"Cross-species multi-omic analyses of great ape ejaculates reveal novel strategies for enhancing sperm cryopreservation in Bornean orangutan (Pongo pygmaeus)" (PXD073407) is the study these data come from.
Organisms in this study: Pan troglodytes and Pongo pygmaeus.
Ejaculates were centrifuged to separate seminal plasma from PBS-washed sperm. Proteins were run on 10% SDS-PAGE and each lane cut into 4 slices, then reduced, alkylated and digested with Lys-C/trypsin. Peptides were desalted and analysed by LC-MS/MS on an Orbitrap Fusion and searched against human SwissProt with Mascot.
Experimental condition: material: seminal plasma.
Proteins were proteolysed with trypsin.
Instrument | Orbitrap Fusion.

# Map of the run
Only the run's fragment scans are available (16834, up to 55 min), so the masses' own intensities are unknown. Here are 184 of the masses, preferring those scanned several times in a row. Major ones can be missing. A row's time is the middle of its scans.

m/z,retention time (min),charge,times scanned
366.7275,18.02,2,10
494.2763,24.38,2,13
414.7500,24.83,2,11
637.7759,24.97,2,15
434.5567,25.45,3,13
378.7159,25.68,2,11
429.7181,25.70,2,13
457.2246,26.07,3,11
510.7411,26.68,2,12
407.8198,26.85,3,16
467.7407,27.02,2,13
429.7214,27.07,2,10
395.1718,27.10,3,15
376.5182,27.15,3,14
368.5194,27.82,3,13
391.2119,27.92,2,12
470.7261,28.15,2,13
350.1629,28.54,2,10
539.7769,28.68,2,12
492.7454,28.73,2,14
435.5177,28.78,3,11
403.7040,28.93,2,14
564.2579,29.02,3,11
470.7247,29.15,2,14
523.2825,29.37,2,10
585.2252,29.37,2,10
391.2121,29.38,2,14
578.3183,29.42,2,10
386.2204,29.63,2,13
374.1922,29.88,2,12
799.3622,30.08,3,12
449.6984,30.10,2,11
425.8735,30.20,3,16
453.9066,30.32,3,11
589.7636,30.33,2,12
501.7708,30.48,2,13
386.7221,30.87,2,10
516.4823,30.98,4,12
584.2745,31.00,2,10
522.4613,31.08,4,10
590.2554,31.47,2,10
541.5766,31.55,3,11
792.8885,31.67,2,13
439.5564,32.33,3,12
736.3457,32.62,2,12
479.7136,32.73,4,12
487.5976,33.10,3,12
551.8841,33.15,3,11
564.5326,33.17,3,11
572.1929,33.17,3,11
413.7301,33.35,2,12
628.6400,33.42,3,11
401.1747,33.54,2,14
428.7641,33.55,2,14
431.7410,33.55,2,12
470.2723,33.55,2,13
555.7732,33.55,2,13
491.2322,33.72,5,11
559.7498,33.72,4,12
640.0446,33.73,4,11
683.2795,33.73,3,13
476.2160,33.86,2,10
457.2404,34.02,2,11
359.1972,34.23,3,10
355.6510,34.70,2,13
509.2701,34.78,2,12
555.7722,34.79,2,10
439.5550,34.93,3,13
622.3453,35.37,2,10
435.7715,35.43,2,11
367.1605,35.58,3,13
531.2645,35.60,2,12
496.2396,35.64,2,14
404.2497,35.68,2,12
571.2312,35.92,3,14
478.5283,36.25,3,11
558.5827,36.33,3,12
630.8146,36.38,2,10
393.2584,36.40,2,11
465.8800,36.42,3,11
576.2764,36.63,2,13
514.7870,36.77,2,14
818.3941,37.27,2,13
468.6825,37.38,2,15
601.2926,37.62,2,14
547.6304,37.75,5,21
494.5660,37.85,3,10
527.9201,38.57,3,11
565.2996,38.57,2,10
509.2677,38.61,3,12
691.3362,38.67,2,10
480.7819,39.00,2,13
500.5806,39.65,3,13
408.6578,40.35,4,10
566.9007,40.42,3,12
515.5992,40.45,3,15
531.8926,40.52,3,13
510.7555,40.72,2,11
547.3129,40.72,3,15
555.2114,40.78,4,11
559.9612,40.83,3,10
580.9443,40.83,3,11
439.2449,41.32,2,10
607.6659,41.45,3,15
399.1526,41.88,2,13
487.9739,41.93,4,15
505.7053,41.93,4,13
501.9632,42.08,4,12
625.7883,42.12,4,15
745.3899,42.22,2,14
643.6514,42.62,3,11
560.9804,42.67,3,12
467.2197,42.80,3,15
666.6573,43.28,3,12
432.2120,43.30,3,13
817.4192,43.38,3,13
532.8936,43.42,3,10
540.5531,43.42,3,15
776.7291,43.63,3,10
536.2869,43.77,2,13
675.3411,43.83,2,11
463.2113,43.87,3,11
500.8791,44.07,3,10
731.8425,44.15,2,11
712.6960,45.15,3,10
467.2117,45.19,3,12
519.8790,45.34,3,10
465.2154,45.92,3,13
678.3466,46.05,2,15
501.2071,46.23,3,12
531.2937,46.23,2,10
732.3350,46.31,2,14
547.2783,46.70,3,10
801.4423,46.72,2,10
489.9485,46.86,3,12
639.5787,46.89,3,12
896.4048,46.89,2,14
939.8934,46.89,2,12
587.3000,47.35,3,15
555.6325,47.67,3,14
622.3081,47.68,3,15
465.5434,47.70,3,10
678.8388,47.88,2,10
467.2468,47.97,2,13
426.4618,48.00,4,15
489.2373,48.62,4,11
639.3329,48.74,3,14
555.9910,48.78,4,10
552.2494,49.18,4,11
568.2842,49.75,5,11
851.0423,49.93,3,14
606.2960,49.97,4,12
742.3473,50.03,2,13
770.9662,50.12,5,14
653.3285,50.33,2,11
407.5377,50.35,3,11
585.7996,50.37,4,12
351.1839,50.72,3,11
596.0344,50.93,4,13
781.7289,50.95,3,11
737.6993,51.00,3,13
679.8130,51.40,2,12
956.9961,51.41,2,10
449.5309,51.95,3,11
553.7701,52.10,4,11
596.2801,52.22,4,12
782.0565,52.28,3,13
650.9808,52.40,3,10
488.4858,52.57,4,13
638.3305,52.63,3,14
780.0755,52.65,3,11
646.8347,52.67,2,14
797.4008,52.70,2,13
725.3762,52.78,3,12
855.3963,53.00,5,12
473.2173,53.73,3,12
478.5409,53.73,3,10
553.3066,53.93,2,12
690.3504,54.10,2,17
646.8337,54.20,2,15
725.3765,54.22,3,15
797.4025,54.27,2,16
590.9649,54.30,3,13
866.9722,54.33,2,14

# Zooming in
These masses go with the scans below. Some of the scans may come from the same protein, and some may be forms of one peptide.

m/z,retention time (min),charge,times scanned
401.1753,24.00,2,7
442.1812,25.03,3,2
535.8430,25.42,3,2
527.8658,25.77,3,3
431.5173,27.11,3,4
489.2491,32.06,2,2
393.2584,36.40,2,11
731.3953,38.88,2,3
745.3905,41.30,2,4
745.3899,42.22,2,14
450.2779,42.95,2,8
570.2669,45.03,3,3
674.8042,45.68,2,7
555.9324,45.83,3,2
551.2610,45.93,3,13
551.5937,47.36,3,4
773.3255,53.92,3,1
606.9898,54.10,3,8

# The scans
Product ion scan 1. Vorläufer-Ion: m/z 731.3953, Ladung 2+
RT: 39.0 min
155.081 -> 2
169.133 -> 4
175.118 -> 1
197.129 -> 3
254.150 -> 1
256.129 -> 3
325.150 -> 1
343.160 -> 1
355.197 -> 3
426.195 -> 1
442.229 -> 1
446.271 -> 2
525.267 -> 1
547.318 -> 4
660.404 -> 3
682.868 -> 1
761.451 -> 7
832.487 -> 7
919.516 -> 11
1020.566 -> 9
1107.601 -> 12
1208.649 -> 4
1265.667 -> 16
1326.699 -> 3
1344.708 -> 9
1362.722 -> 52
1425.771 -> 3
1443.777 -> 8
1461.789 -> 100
Hits:
1. VPGTSTSATLTGLTR, 99%
Peak assignments:
y1: 175.118
y4: 446.271
y5: 547.318
y6: 660.404
y7: 761.451
y8: 832.487
y9: 919.516
y10: 1020.566
y11: 1107.601
y12: 1208.649
y13: 1265.667
y14: 1362.722
b2: 197.129
b3: 254.150
b4: 355.197
b5: 442.229
y14-H2O: 1344.708
b6-H2O: 525.267
a2: 169.133
precursor: 1461.789
int(PG): 155.081
int(PGT): 256.129
int(PGTS): 343.160

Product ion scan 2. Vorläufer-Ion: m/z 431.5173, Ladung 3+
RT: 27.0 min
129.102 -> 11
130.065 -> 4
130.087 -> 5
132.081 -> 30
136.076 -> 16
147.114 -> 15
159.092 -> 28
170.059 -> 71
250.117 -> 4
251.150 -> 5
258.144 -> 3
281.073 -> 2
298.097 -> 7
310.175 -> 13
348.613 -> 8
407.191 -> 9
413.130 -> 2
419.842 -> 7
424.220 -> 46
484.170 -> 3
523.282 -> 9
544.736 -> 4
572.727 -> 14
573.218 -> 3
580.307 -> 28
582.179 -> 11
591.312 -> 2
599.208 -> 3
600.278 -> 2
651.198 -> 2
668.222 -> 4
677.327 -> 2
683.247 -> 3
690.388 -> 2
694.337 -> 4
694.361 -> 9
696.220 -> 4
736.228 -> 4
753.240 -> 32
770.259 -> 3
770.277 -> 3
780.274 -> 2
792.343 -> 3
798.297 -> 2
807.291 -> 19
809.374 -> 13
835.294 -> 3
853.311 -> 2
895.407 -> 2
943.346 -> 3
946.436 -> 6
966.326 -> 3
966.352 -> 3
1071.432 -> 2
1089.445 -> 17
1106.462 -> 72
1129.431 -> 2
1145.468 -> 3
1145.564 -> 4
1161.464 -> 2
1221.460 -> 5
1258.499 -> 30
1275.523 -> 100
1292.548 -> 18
Hits:
1. WC[Carbamidomethyl]HDNGVNYK, 99%
Peak assignments:
y1: 147.114
y2: 310.175
y3: 424.220
y4: 523.282
y5: 580.307
y6: 694.361
y7: 809.374
y8: 946.436
y9: 1106.462
b3: 484.170
b4: 599.208
b6: 770.259
y1-H2O: 129.102
y1-NH3: 130.087
y3-NH3: 407.191
y6-NH3: 677.327
y7-NH3: 792.343
y9-NH3: 1089.445
y9-H2O(2+): 544.736
b5-NH3: 696.220
b5-NH3(2+): 348.613
b6-NH3: 753.240
b8-NH3: 966.352
b9-NH3: 1129.431
precursor: 1292.548
int(C[Carbamidomethyl]H): 298.097
Y immonium: 136.076
W immonium: 159.092

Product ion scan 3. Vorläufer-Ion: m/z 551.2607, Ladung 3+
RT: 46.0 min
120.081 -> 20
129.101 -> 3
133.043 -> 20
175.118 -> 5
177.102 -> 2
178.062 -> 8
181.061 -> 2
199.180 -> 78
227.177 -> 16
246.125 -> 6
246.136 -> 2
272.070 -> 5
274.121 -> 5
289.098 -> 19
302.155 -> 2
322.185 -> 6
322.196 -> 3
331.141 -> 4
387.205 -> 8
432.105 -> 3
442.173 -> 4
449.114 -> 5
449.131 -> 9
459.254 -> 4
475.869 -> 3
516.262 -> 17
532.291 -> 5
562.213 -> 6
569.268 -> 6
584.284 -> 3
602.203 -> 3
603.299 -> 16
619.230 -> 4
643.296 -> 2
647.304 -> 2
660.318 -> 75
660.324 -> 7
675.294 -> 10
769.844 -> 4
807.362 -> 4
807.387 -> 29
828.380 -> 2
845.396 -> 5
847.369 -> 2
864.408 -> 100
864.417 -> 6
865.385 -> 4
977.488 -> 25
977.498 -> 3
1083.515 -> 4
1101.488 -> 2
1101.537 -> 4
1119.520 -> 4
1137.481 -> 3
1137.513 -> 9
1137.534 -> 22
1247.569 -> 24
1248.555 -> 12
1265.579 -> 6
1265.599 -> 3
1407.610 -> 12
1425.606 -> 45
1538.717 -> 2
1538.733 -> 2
Hits:
1. LLC[Carbamidomethyl]QC[Carbamidomethyl]LGFGSGHFR, 99%
Peak assignments:
y1: 175.118
y2: 322.185
y3: 459.254
y4: 516.262
y5: 603.299
y5(2+): 302.155
y6: 660.324
y7: 807.387
y8: 864.408
y9: 977.498
y10: 1137.534
y10(2+): 569.268
y11: 1265.579
y12: 1425.606
y13: 1538.717
y13(2+): 769.844
b2: 227.177
b3: 387.205
b5: 675.294
b7: 845.396
y6-NH3: 643.296
y8-NH3: 847.369
y10-H2O: 1119.520
y11-H2O: 1247.569
y11-NH3: 1248.555
y12-H2O: 1407.610
b7-NH3: 828.380
a2: 199.180
int(LC[Carbamidomethyl]-CO): 246.125
int(LC[Carbamidomethyl]): 274.121
int(C[Carbamidomethyl]Q): 289.098
int(C[Carbamidomethyl]LG): 331.141
int(LC[Carbamidomethyl]QC[Carbamidomethyl]): 562.213
F immonium: 120.081
C(cam) immonium: 133.043

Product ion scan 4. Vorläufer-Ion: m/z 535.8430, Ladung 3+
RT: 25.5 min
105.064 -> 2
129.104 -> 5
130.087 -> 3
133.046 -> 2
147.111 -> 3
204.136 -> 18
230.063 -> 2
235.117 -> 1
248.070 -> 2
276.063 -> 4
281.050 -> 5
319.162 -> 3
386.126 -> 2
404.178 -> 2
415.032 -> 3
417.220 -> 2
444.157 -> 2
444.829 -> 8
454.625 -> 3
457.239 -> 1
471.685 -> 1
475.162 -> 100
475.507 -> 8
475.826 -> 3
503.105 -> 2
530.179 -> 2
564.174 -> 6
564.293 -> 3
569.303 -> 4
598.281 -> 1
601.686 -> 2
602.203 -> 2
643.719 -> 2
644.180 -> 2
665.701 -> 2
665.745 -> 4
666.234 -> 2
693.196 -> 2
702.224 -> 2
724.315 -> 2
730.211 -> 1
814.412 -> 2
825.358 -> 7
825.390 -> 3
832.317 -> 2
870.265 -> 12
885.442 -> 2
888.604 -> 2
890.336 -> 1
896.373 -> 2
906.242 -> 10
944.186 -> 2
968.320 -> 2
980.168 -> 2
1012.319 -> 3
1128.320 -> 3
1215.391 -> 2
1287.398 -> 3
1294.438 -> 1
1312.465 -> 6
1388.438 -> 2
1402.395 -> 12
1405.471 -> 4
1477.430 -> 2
Hits: unidentified

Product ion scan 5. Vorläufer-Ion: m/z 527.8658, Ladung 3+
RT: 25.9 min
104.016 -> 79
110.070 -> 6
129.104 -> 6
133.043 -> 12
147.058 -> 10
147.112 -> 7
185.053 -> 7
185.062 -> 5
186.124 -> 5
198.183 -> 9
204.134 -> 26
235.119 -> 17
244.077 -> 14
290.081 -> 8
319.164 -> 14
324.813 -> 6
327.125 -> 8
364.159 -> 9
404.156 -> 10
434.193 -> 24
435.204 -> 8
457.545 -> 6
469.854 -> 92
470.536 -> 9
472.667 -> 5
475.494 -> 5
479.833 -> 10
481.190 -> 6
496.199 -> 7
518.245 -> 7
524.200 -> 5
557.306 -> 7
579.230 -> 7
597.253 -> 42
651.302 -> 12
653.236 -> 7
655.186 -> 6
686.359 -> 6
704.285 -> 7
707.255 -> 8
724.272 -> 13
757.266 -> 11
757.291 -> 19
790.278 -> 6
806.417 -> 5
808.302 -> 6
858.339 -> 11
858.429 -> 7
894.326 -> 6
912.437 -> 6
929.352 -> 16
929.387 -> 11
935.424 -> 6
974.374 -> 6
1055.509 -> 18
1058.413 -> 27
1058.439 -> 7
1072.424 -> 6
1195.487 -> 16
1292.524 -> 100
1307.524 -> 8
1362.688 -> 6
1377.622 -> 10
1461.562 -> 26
Hits:
1. C[Propionamide]DPHEATC[Carbamidomethyl]YDDGK, 90%
Peak assignments:
y1: 147.112
y2: 204.134
y3: 319.164
y4: 434.193
y5: 597.253
y6: 757.291
y7: 858.339
y8: 929.352
y9: 1058.413
y10: 1195.487
y11: 1292.524
y12(2+): 704.285
y12(3+): 469.854
b2: 290.081
b4: 524.200
b5: 653.236
b5(2+): 327.125
b6: 724.272
y1-H2O: 129.104
y2-H2O: 186.124
y5-H2O: 579.230
b7-H2O(2+): 404.156
a1: 147.058
a4: 496.199
int(PH): 235.119
H immonium: 110.070
C(cam) immonium: 133.043

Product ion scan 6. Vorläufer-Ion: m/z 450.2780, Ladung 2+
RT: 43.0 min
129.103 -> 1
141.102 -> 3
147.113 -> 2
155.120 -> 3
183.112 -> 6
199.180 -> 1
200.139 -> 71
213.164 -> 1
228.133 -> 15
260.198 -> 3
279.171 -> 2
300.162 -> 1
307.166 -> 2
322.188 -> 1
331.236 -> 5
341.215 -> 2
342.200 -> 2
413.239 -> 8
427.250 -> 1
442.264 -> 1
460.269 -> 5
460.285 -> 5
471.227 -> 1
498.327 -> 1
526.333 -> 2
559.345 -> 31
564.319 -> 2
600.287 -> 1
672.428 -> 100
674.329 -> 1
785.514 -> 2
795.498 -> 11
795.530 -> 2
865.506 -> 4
Hits:
1. NIIVEALK, 99%
Peak assignments:
y1: 147.113
y2: 260.198
y3: 331.236
y4: 460.269
y5: 559.345
y6: 672.428
y7: 785.514
b2: 228.133
b3: 341.215
y1-H2O: 129.103
y4-H2O: 442.264
a2: 200.139
int(IVE): 342.200
int(IVEA): 413.239

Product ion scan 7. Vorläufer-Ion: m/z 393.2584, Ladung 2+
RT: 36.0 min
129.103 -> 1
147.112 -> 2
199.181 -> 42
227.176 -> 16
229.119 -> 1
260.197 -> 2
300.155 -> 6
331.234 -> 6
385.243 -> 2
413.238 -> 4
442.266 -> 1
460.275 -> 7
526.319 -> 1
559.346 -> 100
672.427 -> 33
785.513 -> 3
Compared with scan 6, this peptide measures about 114.04 Da lighter. Recurring here: that scan's y1, y2, y3, y4, y5 and y6. Moved by the same mass: that scan's b3 to 227.176 (b2 here).
Hits:
1. IIVEALK, 99%
Peak assignments:
y1: 147.112
y2: 260.197
y3: 331.234
y4: 460.275
y5: 559.346
y6: 672.427
b2: 227.176
b5: 526.319
y1-H2O: 129.103
y4-H2O: 442.266
a2: 199.181
precursor: 785.513
int(VE): 229.119
int(VEA): 300.155
int(IVEA): 413.238

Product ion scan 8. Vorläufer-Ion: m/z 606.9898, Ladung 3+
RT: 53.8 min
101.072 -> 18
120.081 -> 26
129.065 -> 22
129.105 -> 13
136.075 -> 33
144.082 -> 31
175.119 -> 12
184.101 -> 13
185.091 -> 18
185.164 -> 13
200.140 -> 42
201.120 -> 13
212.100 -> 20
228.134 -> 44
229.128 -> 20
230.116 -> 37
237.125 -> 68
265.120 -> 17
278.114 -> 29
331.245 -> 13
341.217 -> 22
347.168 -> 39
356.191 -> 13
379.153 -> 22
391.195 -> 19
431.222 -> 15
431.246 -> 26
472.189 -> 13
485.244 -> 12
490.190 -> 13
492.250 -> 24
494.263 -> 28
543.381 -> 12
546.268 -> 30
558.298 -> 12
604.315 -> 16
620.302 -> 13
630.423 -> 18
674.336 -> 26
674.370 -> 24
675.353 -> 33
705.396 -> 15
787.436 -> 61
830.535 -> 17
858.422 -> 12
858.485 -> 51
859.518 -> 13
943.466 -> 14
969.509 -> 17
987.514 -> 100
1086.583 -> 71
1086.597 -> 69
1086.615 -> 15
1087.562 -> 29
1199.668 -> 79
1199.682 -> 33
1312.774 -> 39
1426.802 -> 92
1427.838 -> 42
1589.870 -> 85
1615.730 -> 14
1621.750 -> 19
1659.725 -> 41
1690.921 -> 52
Hits:
1. GATYNIIVEALKDQQR, 99%
Peak assignments:
y1: 175.119
y4: 546.268
y5: 674.370
y6: 787.436
y7: 858.485
y8: 987.514
y8(2+): 494.263
y9: 1086.597
y10: 1199.668
y11: 1312.774
y12: 1426.802
y13: 1589.870
y14: 1690.921
b2: 129.065
b3: 230.116
b6: 620.302
y4-NH3(2+): 265.120
y8-H2O: 969.509
y12-NH3(2+): 705.396
b3-H2O: 212.100
b5-NH3: 490.190
a2: 101.072
int(NI-CO): 200.140
int(NI): 228.134
int(YN): 278.114
int(NII): 341.217
int(YNI): 391.195
int(TYNI): 492.250
Y immonium: 136.075

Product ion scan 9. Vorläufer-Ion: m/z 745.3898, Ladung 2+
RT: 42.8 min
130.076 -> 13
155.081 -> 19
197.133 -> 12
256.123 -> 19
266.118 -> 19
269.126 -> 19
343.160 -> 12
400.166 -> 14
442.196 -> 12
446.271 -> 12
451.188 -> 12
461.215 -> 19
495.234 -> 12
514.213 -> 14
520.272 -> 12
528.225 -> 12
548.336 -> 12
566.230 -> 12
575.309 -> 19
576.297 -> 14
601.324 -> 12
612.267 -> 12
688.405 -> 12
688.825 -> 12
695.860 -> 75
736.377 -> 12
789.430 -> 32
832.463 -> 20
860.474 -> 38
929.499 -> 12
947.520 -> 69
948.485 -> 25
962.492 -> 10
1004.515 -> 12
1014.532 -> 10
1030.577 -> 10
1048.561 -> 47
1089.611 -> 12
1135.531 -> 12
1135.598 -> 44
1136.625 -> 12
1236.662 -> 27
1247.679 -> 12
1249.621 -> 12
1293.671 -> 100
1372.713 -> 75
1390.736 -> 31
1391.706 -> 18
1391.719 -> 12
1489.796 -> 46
Against scan 1, this peptide measures about 27.99 Da heavier. Recurring here: scan 1's y4. Moved by the same mass: scan 1's y5 to 575.309, y6 to 688.405, y8 to 860.474, y9 to 947.520, y10 to 1048.561.
Hits:
1. VPGTSTSATLT[Formyl]GLTR, 85%
2. VPGTSTSATLTGLT[Formyl]R, 5%
Peak assignments (best match):
y4: 446.271
y5: 575.309
y6: 688.405
y8: 860.474
y9: 947.520
y10: 1048.561
y11: 1135.598
y12: 1236.662
y13: 1293.671
y14: 1390.736
y14(2+): 695.860
y9-H2O: 929.499
y14-H2O: 1372.713
precursor-H2O(2+): 736.377
precursor: 1489.796
int(PG): 155.081
int(PGTS): 343.160

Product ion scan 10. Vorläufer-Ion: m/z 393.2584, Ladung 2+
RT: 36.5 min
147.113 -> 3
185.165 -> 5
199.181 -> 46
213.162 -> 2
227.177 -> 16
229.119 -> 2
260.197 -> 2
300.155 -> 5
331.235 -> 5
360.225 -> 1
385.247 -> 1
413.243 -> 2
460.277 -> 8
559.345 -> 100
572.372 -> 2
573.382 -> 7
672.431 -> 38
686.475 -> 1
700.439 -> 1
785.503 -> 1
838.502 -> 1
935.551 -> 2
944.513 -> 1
The same precursor as scan 7. Recurring here: scan 7's b2, y1, y2, y3, y4, y5 and y6.
Hits:
1. IIVEALK, 99%
Peak assignments:
y1: 147.113
y2: 260.197
y3: 331.235
y4: 460.277
y5: 559.345
y6: 672.431
b2: 227.177
a2: 199.181
int(IV-CO): 185.165
int(IV): 213.162
int(VE): 229.119
int(VEA): 300.155
int(IVEA): 413.243

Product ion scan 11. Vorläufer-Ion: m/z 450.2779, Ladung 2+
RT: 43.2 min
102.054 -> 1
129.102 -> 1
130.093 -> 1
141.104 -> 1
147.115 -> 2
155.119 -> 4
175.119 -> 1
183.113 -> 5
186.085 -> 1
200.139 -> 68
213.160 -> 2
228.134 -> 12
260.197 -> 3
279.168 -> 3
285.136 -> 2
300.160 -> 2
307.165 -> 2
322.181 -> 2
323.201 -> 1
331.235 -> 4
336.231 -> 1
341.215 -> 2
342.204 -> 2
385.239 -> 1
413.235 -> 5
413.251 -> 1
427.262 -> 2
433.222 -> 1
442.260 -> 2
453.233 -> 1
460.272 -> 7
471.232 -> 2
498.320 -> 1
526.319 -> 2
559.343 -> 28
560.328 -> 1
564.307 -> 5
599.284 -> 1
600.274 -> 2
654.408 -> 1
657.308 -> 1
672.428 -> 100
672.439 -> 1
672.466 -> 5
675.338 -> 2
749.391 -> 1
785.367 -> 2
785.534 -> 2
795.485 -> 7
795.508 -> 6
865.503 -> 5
The same precursor as scan 6 and at about the same time. The peaks in common include that scan's b2, b3, y1, y2, y3, y4, y5 and y6.
Hits:
1. NIIVEALK, 99%
Peak assignments:
y1: 147.115
y2: 260.197
y3: 331.235
y4: 460.272
y5: 559.343
y6: 672.428
b2: 228.134
b3: 341.215
y1-H2O: 129.102
y4-H2O: 442.260
y6-H2O: 654.408
a2: 200.139
int(IV): 213.160
int(IVE): 342.204
E immonium: 102.054

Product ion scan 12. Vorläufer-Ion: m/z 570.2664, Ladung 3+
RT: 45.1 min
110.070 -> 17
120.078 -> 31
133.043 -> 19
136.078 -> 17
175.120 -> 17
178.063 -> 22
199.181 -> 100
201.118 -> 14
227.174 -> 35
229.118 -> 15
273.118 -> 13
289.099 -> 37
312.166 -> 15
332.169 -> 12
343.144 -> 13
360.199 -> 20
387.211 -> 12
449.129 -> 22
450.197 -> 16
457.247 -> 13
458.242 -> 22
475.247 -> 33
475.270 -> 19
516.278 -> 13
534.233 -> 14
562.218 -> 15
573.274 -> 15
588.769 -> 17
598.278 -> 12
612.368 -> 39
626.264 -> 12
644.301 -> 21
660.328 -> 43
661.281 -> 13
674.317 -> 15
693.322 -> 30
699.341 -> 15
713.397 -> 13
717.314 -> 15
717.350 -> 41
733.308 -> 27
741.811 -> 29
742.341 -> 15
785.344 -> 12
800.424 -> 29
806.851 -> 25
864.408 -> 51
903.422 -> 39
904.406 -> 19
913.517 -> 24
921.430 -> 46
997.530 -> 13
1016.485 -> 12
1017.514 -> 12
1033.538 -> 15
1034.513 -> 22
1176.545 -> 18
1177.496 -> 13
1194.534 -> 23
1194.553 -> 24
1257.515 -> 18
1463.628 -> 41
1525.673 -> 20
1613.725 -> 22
Relative to scan 3, the neutral mass is about 57.02 Da heavier. Shared peaks include that scan's b2, b3 and y1. Shifted by that mass: scan 3's y5 to 660.328, y6 to 717.350, y7 to 864.408, y8 to 921.430, y9 to 1034.513.
Hits:
1. LLC[Carbamidomethyl]QC[Carbamidomethyl]LGFGSGH[Carbamidomethyl]FR, 70%
Peak assignments:
y1: 175.120
y5: 660.328
y6: 717.350
y7: 864.408
y8: 921.430
y9: 1034.513
y10: 1194.553
y12(2+): 741.811
b2: 227.174
b3: 387.211
y6-H2O: 699.341
y8-H2O: 903.422
y8-NH3: 904.406
y10-H2O: 1176.545
y10-H2O(2+): 588.769
y12-NH3(2+): 733.308
a2: 199.181
int(C[Carbamidomethyl]Q): 289.099
int(C[Carbamidomethyl]QC[Carbamidomethyl]): 449.129
H immonium: 110.070
F immonium: 120.078
C(cam) immonium: 133.043

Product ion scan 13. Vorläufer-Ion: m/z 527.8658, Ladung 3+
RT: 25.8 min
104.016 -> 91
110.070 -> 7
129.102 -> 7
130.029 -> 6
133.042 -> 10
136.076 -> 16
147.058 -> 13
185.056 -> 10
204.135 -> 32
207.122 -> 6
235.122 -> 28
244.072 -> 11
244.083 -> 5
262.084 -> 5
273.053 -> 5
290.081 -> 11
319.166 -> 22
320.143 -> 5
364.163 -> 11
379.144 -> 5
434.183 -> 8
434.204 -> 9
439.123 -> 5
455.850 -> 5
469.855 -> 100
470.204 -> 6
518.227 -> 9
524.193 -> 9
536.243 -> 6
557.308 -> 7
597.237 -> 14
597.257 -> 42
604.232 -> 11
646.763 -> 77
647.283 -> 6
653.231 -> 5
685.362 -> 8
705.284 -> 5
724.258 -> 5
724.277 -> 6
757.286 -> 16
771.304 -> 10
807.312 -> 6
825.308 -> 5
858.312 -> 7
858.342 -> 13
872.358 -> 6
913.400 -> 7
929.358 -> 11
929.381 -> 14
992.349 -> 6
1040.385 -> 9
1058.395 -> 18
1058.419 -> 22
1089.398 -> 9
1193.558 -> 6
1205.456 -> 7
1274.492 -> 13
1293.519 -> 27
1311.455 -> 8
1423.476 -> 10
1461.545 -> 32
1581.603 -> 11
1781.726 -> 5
Hits: not identified

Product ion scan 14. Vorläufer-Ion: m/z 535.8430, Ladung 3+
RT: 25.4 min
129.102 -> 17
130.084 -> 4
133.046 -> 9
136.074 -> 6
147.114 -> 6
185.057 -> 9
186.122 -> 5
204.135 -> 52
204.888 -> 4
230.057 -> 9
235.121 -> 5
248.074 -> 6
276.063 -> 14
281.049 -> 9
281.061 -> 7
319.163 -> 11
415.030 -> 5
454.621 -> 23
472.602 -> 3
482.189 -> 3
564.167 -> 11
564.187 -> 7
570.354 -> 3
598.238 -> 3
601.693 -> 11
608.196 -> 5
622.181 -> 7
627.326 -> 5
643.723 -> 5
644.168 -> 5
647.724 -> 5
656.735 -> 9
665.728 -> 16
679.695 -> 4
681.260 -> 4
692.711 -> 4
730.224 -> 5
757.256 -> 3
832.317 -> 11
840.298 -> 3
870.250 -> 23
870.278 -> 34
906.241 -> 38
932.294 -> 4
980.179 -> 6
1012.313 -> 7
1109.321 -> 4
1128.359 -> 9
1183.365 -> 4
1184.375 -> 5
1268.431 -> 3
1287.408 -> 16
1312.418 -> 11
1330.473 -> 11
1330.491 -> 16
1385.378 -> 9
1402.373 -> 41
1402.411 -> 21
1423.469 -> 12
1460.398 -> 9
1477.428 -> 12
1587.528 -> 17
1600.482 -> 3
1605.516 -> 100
Hits: no peptide assigned

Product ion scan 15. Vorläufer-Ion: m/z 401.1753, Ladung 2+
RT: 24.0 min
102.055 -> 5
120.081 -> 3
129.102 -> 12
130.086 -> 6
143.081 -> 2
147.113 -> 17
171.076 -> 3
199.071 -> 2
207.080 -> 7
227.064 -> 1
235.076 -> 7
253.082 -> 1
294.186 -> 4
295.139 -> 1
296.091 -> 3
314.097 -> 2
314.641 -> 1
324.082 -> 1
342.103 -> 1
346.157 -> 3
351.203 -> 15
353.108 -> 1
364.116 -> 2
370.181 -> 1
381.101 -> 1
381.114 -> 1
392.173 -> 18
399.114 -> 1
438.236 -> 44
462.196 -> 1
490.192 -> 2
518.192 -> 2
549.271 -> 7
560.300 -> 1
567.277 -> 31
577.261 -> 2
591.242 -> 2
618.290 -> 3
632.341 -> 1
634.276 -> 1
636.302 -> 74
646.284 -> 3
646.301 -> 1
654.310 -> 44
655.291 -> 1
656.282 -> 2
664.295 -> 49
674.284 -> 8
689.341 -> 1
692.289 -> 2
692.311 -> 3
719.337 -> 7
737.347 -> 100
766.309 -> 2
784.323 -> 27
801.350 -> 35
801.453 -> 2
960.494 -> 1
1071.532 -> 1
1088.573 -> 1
Hits:
1. M[Oxidation]SESGFK, 99%
Peak assignments:
y1: 147.113
y2: 294.186
y3: 351.203
y4: 438.236
y5: 567.277
y6: 654.310
b2: 235.076
b3: 364.116
y1-H2O: 129.102
y1-NH3: 130.086
y5-H2O: 549.271
y6-H2O: 636.302
b2-CH4SO: 171.076
b6-CH4SO: 591.242
a2: 207.080
precursor-H2O(2+): 392.173
precursor: 801.350
E immonium: 102.055
F immonium: 120.081

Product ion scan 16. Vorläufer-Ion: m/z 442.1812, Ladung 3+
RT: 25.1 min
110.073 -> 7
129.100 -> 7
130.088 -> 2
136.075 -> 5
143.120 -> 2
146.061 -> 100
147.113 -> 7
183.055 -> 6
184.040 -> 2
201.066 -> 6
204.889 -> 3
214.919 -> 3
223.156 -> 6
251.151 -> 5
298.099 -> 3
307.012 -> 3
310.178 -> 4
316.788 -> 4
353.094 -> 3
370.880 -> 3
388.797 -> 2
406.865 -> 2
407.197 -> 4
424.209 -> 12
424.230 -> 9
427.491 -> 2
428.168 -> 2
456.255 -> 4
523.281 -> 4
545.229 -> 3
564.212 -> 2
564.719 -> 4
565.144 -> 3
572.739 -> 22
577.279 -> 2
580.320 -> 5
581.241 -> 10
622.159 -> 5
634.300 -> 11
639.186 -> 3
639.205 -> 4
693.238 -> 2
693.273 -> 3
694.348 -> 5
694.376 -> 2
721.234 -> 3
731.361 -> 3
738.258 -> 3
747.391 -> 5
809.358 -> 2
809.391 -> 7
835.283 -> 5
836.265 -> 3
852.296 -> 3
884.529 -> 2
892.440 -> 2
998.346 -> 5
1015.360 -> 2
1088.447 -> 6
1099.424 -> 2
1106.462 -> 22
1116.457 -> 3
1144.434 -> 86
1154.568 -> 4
Against scan 2, the neutral mass is about 31.99 Da heavier. Shared peaks include that scan's y1, y2, y4, y5, y6, y7 and y9.
Hits:
1. W[Dioxidation]C[Carbamidomethyl]HDNGVNYK, 90%
Peak assignments:
y1: 147.113
y2: 310.178
y4: 523.281
y5: 580.320
y6: 694.348
y7: 809.391
y9: 1106.462
b8: 1015.360
y1-H2O: 129.100
y1-NH3: 130.088
y3-NH3: 407.197
y9-H2O: 1088.447
y9-NH3(2+): 545.229
b8-NH3: 998.346
H immonium: 110.073
Y immonium: 136.075

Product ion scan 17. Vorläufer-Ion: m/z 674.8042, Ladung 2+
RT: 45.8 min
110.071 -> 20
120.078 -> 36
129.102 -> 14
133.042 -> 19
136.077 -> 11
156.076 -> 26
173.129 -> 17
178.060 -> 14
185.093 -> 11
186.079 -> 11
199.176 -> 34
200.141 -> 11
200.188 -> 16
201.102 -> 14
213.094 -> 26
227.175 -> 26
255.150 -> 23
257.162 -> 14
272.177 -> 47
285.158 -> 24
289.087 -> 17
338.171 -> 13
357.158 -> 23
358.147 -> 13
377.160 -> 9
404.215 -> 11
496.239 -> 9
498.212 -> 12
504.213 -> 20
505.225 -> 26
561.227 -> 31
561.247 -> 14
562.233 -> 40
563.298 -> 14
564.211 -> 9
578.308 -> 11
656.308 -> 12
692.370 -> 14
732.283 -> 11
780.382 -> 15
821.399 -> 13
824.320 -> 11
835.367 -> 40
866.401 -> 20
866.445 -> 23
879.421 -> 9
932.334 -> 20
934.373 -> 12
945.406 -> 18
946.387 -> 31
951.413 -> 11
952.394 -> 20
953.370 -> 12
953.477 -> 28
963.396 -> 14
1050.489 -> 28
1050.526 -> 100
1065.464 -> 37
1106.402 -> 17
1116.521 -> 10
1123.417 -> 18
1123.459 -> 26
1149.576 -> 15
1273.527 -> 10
Relative to scan 3, the neutral mass is about 303.17 Da lighter. Recurring here: that scan's b2. Shifted by that mass: that scan's y4 to 213.094 (y2 here), y6 to 357.158 (y4 here), y7 to 504.213 (y5 here), y8 to 561.247 (y6 here).
Hits:
1. LLC[Carbamidomethyl]QC[Carbamidomethyl]LGFGSGH, 70%
Peak assignments:
y1: 156.076
y2: 213.094
y4: 357.158
y5: 504.213
y6: 561.247
b2: 227.175
y7-H2O: 656.308
y9-NH3: 945.406
H immonium: 110.071
C(cam) immonium: 133.042

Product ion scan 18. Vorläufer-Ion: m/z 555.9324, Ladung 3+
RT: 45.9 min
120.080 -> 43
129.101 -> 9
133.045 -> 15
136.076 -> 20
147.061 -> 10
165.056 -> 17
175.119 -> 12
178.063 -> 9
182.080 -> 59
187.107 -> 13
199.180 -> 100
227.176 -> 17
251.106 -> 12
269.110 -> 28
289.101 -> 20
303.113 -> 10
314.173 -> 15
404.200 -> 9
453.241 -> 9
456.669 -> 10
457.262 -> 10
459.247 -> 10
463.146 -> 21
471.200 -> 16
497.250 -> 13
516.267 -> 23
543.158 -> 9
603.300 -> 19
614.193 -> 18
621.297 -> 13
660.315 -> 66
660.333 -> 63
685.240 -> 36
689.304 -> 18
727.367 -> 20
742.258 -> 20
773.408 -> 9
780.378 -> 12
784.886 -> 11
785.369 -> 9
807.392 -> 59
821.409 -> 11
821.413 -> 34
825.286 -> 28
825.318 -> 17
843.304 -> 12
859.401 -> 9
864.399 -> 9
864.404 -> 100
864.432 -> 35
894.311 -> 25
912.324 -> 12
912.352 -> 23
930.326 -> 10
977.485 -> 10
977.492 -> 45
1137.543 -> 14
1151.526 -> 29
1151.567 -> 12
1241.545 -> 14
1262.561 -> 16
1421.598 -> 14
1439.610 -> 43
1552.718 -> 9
Against scan 3, the neutral mass is about 14.02 Da heavier. The peaks in common include scan 3's y1, y3, y4, y5, y6, y7, y8 and y9. Shifted by that mass: that scan's b5 to 689.304, b7 to 859.401, y10 to 1151.526, y12 to 1439.610, y13 to 1552.718.
Hits:
1. LLC[Carbamidomethyl]QC[Propionamide]LGFGSGHFR, 90%
Peak assignments:
y1: 175.119
y3: 459.247
y4: 516.267
y5: 603.300
y6: 660.315
y7: 807.392
y7(2+): 404.200
y8: 864.404
y9: 977.492
y10: 1151.526
y12: 1439.610
y13: 1552.718
b2: 227.176
b5: 689.304
b7: 859.401
y11-NH3: 1262.561
y12-H2O: 1421.598
b4-H2O: 497.250
b6-NH3: 785.369
a2: 199.180
int(QC[Propionamide]): 303.113
int(C[Carbamidomethyl]QC[Propionamide]): 463.146
F immonium: 120.080

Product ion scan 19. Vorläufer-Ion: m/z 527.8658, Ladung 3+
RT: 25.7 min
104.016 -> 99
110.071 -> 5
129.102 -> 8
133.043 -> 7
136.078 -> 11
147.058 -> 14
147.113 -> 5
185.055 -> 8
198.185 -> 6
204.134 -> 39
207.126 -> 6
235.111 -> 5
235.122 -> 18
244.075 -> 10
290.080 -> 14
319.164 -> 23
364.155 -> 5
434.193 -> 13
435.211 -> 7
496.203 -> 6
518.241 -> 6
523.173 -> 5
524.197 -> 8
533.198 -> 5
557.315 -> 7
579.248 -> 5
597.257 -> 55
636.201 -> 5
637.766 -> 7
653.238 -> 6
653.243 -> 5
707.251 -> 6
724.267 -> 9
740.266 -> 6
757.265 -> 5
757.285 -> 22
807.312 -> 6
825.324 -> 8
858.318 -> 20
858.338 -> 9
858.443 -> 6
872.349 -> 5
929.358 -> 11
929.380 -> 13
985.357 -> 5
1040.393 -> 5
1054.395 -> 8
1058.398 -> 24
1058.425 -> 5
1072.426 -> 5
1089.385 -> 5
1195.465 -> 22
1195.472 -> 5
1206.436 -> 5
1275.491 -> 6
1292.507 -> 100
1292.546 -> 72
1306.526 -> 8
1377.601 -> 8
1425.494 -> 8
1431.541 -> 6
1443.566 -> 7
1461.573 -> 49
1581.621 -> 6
Hits: no confident match

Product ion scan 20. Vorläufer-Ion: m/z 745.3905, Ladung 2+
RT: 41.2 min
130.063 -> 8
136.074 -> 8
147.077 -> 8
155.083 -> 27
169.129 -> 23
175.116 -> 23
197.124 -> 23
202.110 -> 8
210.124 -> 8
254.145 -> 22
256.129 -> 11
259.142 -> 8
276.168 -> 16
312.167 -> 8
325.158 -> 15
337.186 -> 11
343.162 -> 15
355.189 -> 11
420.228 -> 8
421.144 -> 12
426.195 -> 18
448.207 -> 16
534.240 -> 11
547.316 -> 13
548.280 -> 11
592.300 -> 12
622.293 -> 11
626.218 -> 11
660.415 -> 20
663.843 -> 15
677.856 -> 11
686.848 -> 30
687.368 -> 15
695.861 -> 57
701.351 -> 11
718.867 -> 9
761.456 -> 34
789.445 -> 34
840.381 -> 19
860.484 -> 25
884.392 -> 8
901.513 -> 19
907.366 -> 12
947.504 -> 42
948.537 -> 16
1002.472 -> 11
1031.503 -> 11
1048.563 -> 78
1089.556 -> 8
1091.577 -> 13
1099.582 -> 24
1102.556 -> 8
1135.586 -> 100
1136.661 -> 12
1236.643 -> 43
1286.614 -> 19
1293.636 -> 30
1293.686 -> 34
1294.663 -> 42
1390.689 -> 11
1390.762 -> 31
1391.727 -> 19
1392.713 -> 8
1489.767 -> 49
Same precursor as scan 9, but 2 min earlier. A modification may sit on another residue here, which would move the fragments between the two sites. The peaks in common include that scan's y8, y9, y10, y11, y12, y13 and y14(2+).
Hits:
1. VPGTSTSAT[Formyl]LTGLTR, 90%
Peak assignments:
y1: 175.116
y2: 276.168
y5: 547.316
y6: 660.415
y7: 789.445
y8: 860.484
y9: 947.504
y10: 1048.563
y11: 1135.586
y12: 1236.643
y13: 1293.686
y14(2+): 695.861
b3: 254.145
b8: 701.351
y2-NH3: 259.142
y14-H2O(2+): 686.848
b4-H2O: 337.186
int(PG): 155.083
int(PGT): 256.129
int(PGTS): 343.162

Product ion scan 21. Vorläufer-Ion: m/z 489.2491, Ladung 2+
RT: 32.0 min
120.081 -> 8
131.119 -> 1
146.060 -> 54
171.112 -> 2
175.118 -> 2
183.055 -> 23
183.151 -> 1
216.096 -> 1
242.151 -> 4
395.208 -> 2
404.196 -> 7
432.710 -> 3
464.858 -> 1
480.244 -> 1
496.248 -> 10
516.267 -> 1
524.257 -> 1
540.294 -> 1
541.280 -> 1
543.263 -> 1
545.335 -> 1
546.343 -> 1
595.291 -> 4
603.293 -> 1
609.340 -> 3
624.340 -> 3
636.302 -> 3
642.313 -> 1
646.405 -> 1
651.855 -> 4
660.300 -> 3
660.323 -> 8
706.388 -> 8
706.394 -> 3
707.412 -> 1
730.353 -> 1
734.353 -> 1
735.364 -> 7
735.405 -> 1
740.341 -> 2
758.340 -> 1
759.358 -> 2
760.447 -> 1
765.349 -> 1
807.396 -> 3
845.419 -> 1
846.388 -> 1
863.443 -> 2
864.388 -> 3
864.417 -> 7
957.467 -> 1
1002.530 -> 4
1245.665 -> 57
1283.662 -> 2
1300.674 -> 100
Compared with scan 3, the neutral mass is about 674.28 Da lighter. Shared peaks include scan 3's y1, y4, y5, y6, y7 and y8. Shifted by that mass, divided by the ion's charge: scan 3's y13(2+) to 432.710 (y8(2+) here).
Hits:
1. LGFGSGHFR, 90%
Peak assignments:
y1: 175.118
y4: 516.267
y5: 603.293
y6: 660.323
y7: 807.396
y7(2+): 404.196
y8: 864.417
y8(2+): 432.710
b2: 171.112
y6-H2O: 642.313
y8-H2O: 846.388
precursor-H2O(2+): 480.244
F immonium: 120.081

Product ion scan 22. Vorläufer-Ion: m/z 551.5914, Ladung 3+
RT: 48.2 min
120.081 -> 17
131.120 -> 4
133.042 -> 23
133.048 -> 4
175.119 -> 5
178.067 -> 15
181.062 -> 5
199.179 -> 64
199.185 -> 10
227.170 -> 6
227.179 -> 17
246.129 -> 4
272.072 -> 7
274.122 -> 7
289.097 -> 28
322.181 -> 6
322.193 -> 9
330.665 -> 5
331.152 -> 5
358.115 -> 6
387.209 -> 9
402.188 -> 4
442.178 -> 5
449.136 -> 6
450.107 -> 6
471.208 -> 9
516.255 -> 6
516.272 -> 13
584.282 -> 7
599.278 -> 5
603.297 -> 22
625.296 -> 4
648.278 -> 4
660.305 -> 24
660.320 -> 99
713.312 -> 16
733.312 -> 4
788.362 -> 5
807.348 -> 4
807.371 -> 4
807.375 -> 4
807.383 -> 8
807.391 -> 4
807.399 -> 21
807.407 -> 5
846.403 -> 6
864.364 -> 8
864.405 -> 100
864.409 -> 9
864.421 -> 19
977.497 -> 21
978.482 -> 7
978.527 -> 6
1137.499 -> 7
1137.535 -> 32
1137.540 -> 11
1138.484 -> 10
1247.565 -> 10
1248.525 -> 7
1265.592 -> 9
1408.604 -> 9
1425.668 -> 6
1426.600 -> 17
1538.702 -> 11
Hits:
1. LLC[Carbamidomethyl]QC[Carbamidomethyl]LGFGSGHFR isolated at M+1, 90%
Peak assignments:
y1: 175.119
y2: 322.193
y4: 516.272
y5: 603.297
y6: 660.320
y6(2+): 330.665
y7: 807.391
y8: 864.409
y9: 977.497
y10: 1137.535
y11: 1265.592
y12(2+): 713.312
y13: 1538.702
b2: 227.179
b3: 387.209
y8-H2O: 846.403
y11-H2O: 1247.565
y12-NH3: 1408.604
a2: 199.179
int(LC[Carbamidomethyl]-CO): 246.129
int(LC[Carbamidomethyl]): 274.122
int(C[Carbamidomethyl]Q): 289.097
F immonium: 120.081
C(cam) immonium: 133.042

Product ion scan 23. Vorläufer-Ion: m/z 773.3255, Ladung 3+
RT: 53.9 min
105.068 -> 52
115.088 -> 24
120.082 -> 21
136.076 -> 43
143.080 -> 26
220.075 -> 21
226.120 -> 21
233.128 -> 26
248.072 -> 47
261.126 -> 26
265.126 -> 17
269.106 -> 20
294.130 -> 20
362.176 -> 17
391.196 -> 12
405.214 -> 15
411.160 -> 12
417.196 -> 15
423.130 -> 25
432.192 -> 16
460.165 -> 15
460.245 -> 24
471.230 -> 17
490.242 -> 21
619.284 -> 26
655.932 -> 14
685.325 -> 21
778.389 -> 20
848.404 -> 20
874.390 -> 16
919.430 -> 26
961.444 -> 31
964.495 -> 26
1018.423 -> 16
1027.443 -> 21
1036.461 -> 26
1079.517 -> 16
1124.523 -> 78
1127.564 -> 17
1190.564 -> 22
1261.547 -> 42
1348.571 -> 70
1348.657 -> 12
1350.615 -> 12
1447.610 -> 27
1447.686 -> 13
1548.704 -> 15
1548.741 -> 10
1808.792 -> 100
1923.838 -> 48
Hits:
1. SC[Carbamidomethyl]FDPYTVSHYAVGDEWER, 99%
Peak assignments:
y3: 490.242
y4: 619.284
y8: 961.444
y9: 1124.523
y10: 1261.547
y11: 1348.571
y12: 1447.686
y13: 1548.704
y15: 1808.792
y16: 1923.838
b2: 248.072
y17-NH3(2+): 1027.443
a2: 220.075
int(YAVG): 391.196
F immonium: 120.082
Y immonium: 136.076

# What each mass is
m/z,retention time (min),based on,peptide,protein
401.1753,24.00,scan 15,M[Oxidation]SESGFK,FN1
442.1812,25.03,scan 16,W[Dioxidation]C[Carbamidomethyl]HDNGVNYK,FN1
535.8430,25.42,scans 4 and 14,not assigned,-
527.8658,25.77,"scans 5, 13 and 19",C[Propionamide]DPHEATC[Carbamidomethyl]YDDGK,FN1
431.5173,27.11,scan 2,WC[Carbamidomethyl]HDNGVNYK,FN1
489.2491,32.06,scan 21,LGFGSGHFR,FN1
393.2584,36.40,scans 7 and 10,IIVEALK,FN1
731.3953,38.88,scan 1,VPGTSTSATLTGLTR,FN1
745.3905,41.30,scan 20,VPGTSTSAT[Formyl]LTGLTR,FN1
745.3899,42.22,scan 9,VPGTSTSATLT[Formyl]GLTR (site uncertain),FN1
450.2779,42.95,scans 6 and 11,NIIVEALK,FN1
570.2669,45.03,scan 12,LLC[Carbamidomethyl]QC[Carbamidomethyl]LGFGSGH[Carbamidomethyl]FR (uncertain),"FN1, if the peptide is right"
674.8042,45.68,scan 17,LLC[Carbamidomethyl]QC[Carbamidomethyl]LGFGSGH (uncertain),"FN1, if the peptide is right"
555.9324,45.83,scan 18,LLC[Carbamidomethyl]QC[Propionamide]LGFGSGHFR,FN1
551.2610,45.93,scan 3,LLC[Carbamidomethyl]QC[Carbamidomethyl]LGFGSGHFR,FN1
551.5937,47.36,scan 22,LLC[Carbamidomethyl]QC[Carbamidomethyl]LGFGSGHFR isolated at M+1,FN1
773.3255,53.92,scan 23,SC[Carbamidomethyl]FDPYTVSHYAVGDEWER,FN1
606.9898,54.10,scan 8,GATYNIIVEALKDQQR,FN1

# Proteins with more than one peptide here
- Scans 1, 2, 3, 5, 6, 7, 8, 9, 10, 11, 15, 16, 18, 20, 21, 22 and 23: 10 peptides of Fibronectin (FN1, A0A6D2WFV4). These scans cover residues 2241-2271, 2296-2335, 2341-2350 and 2379-2391 of its 2477 residues. Scans 12 and 17 may belong here too.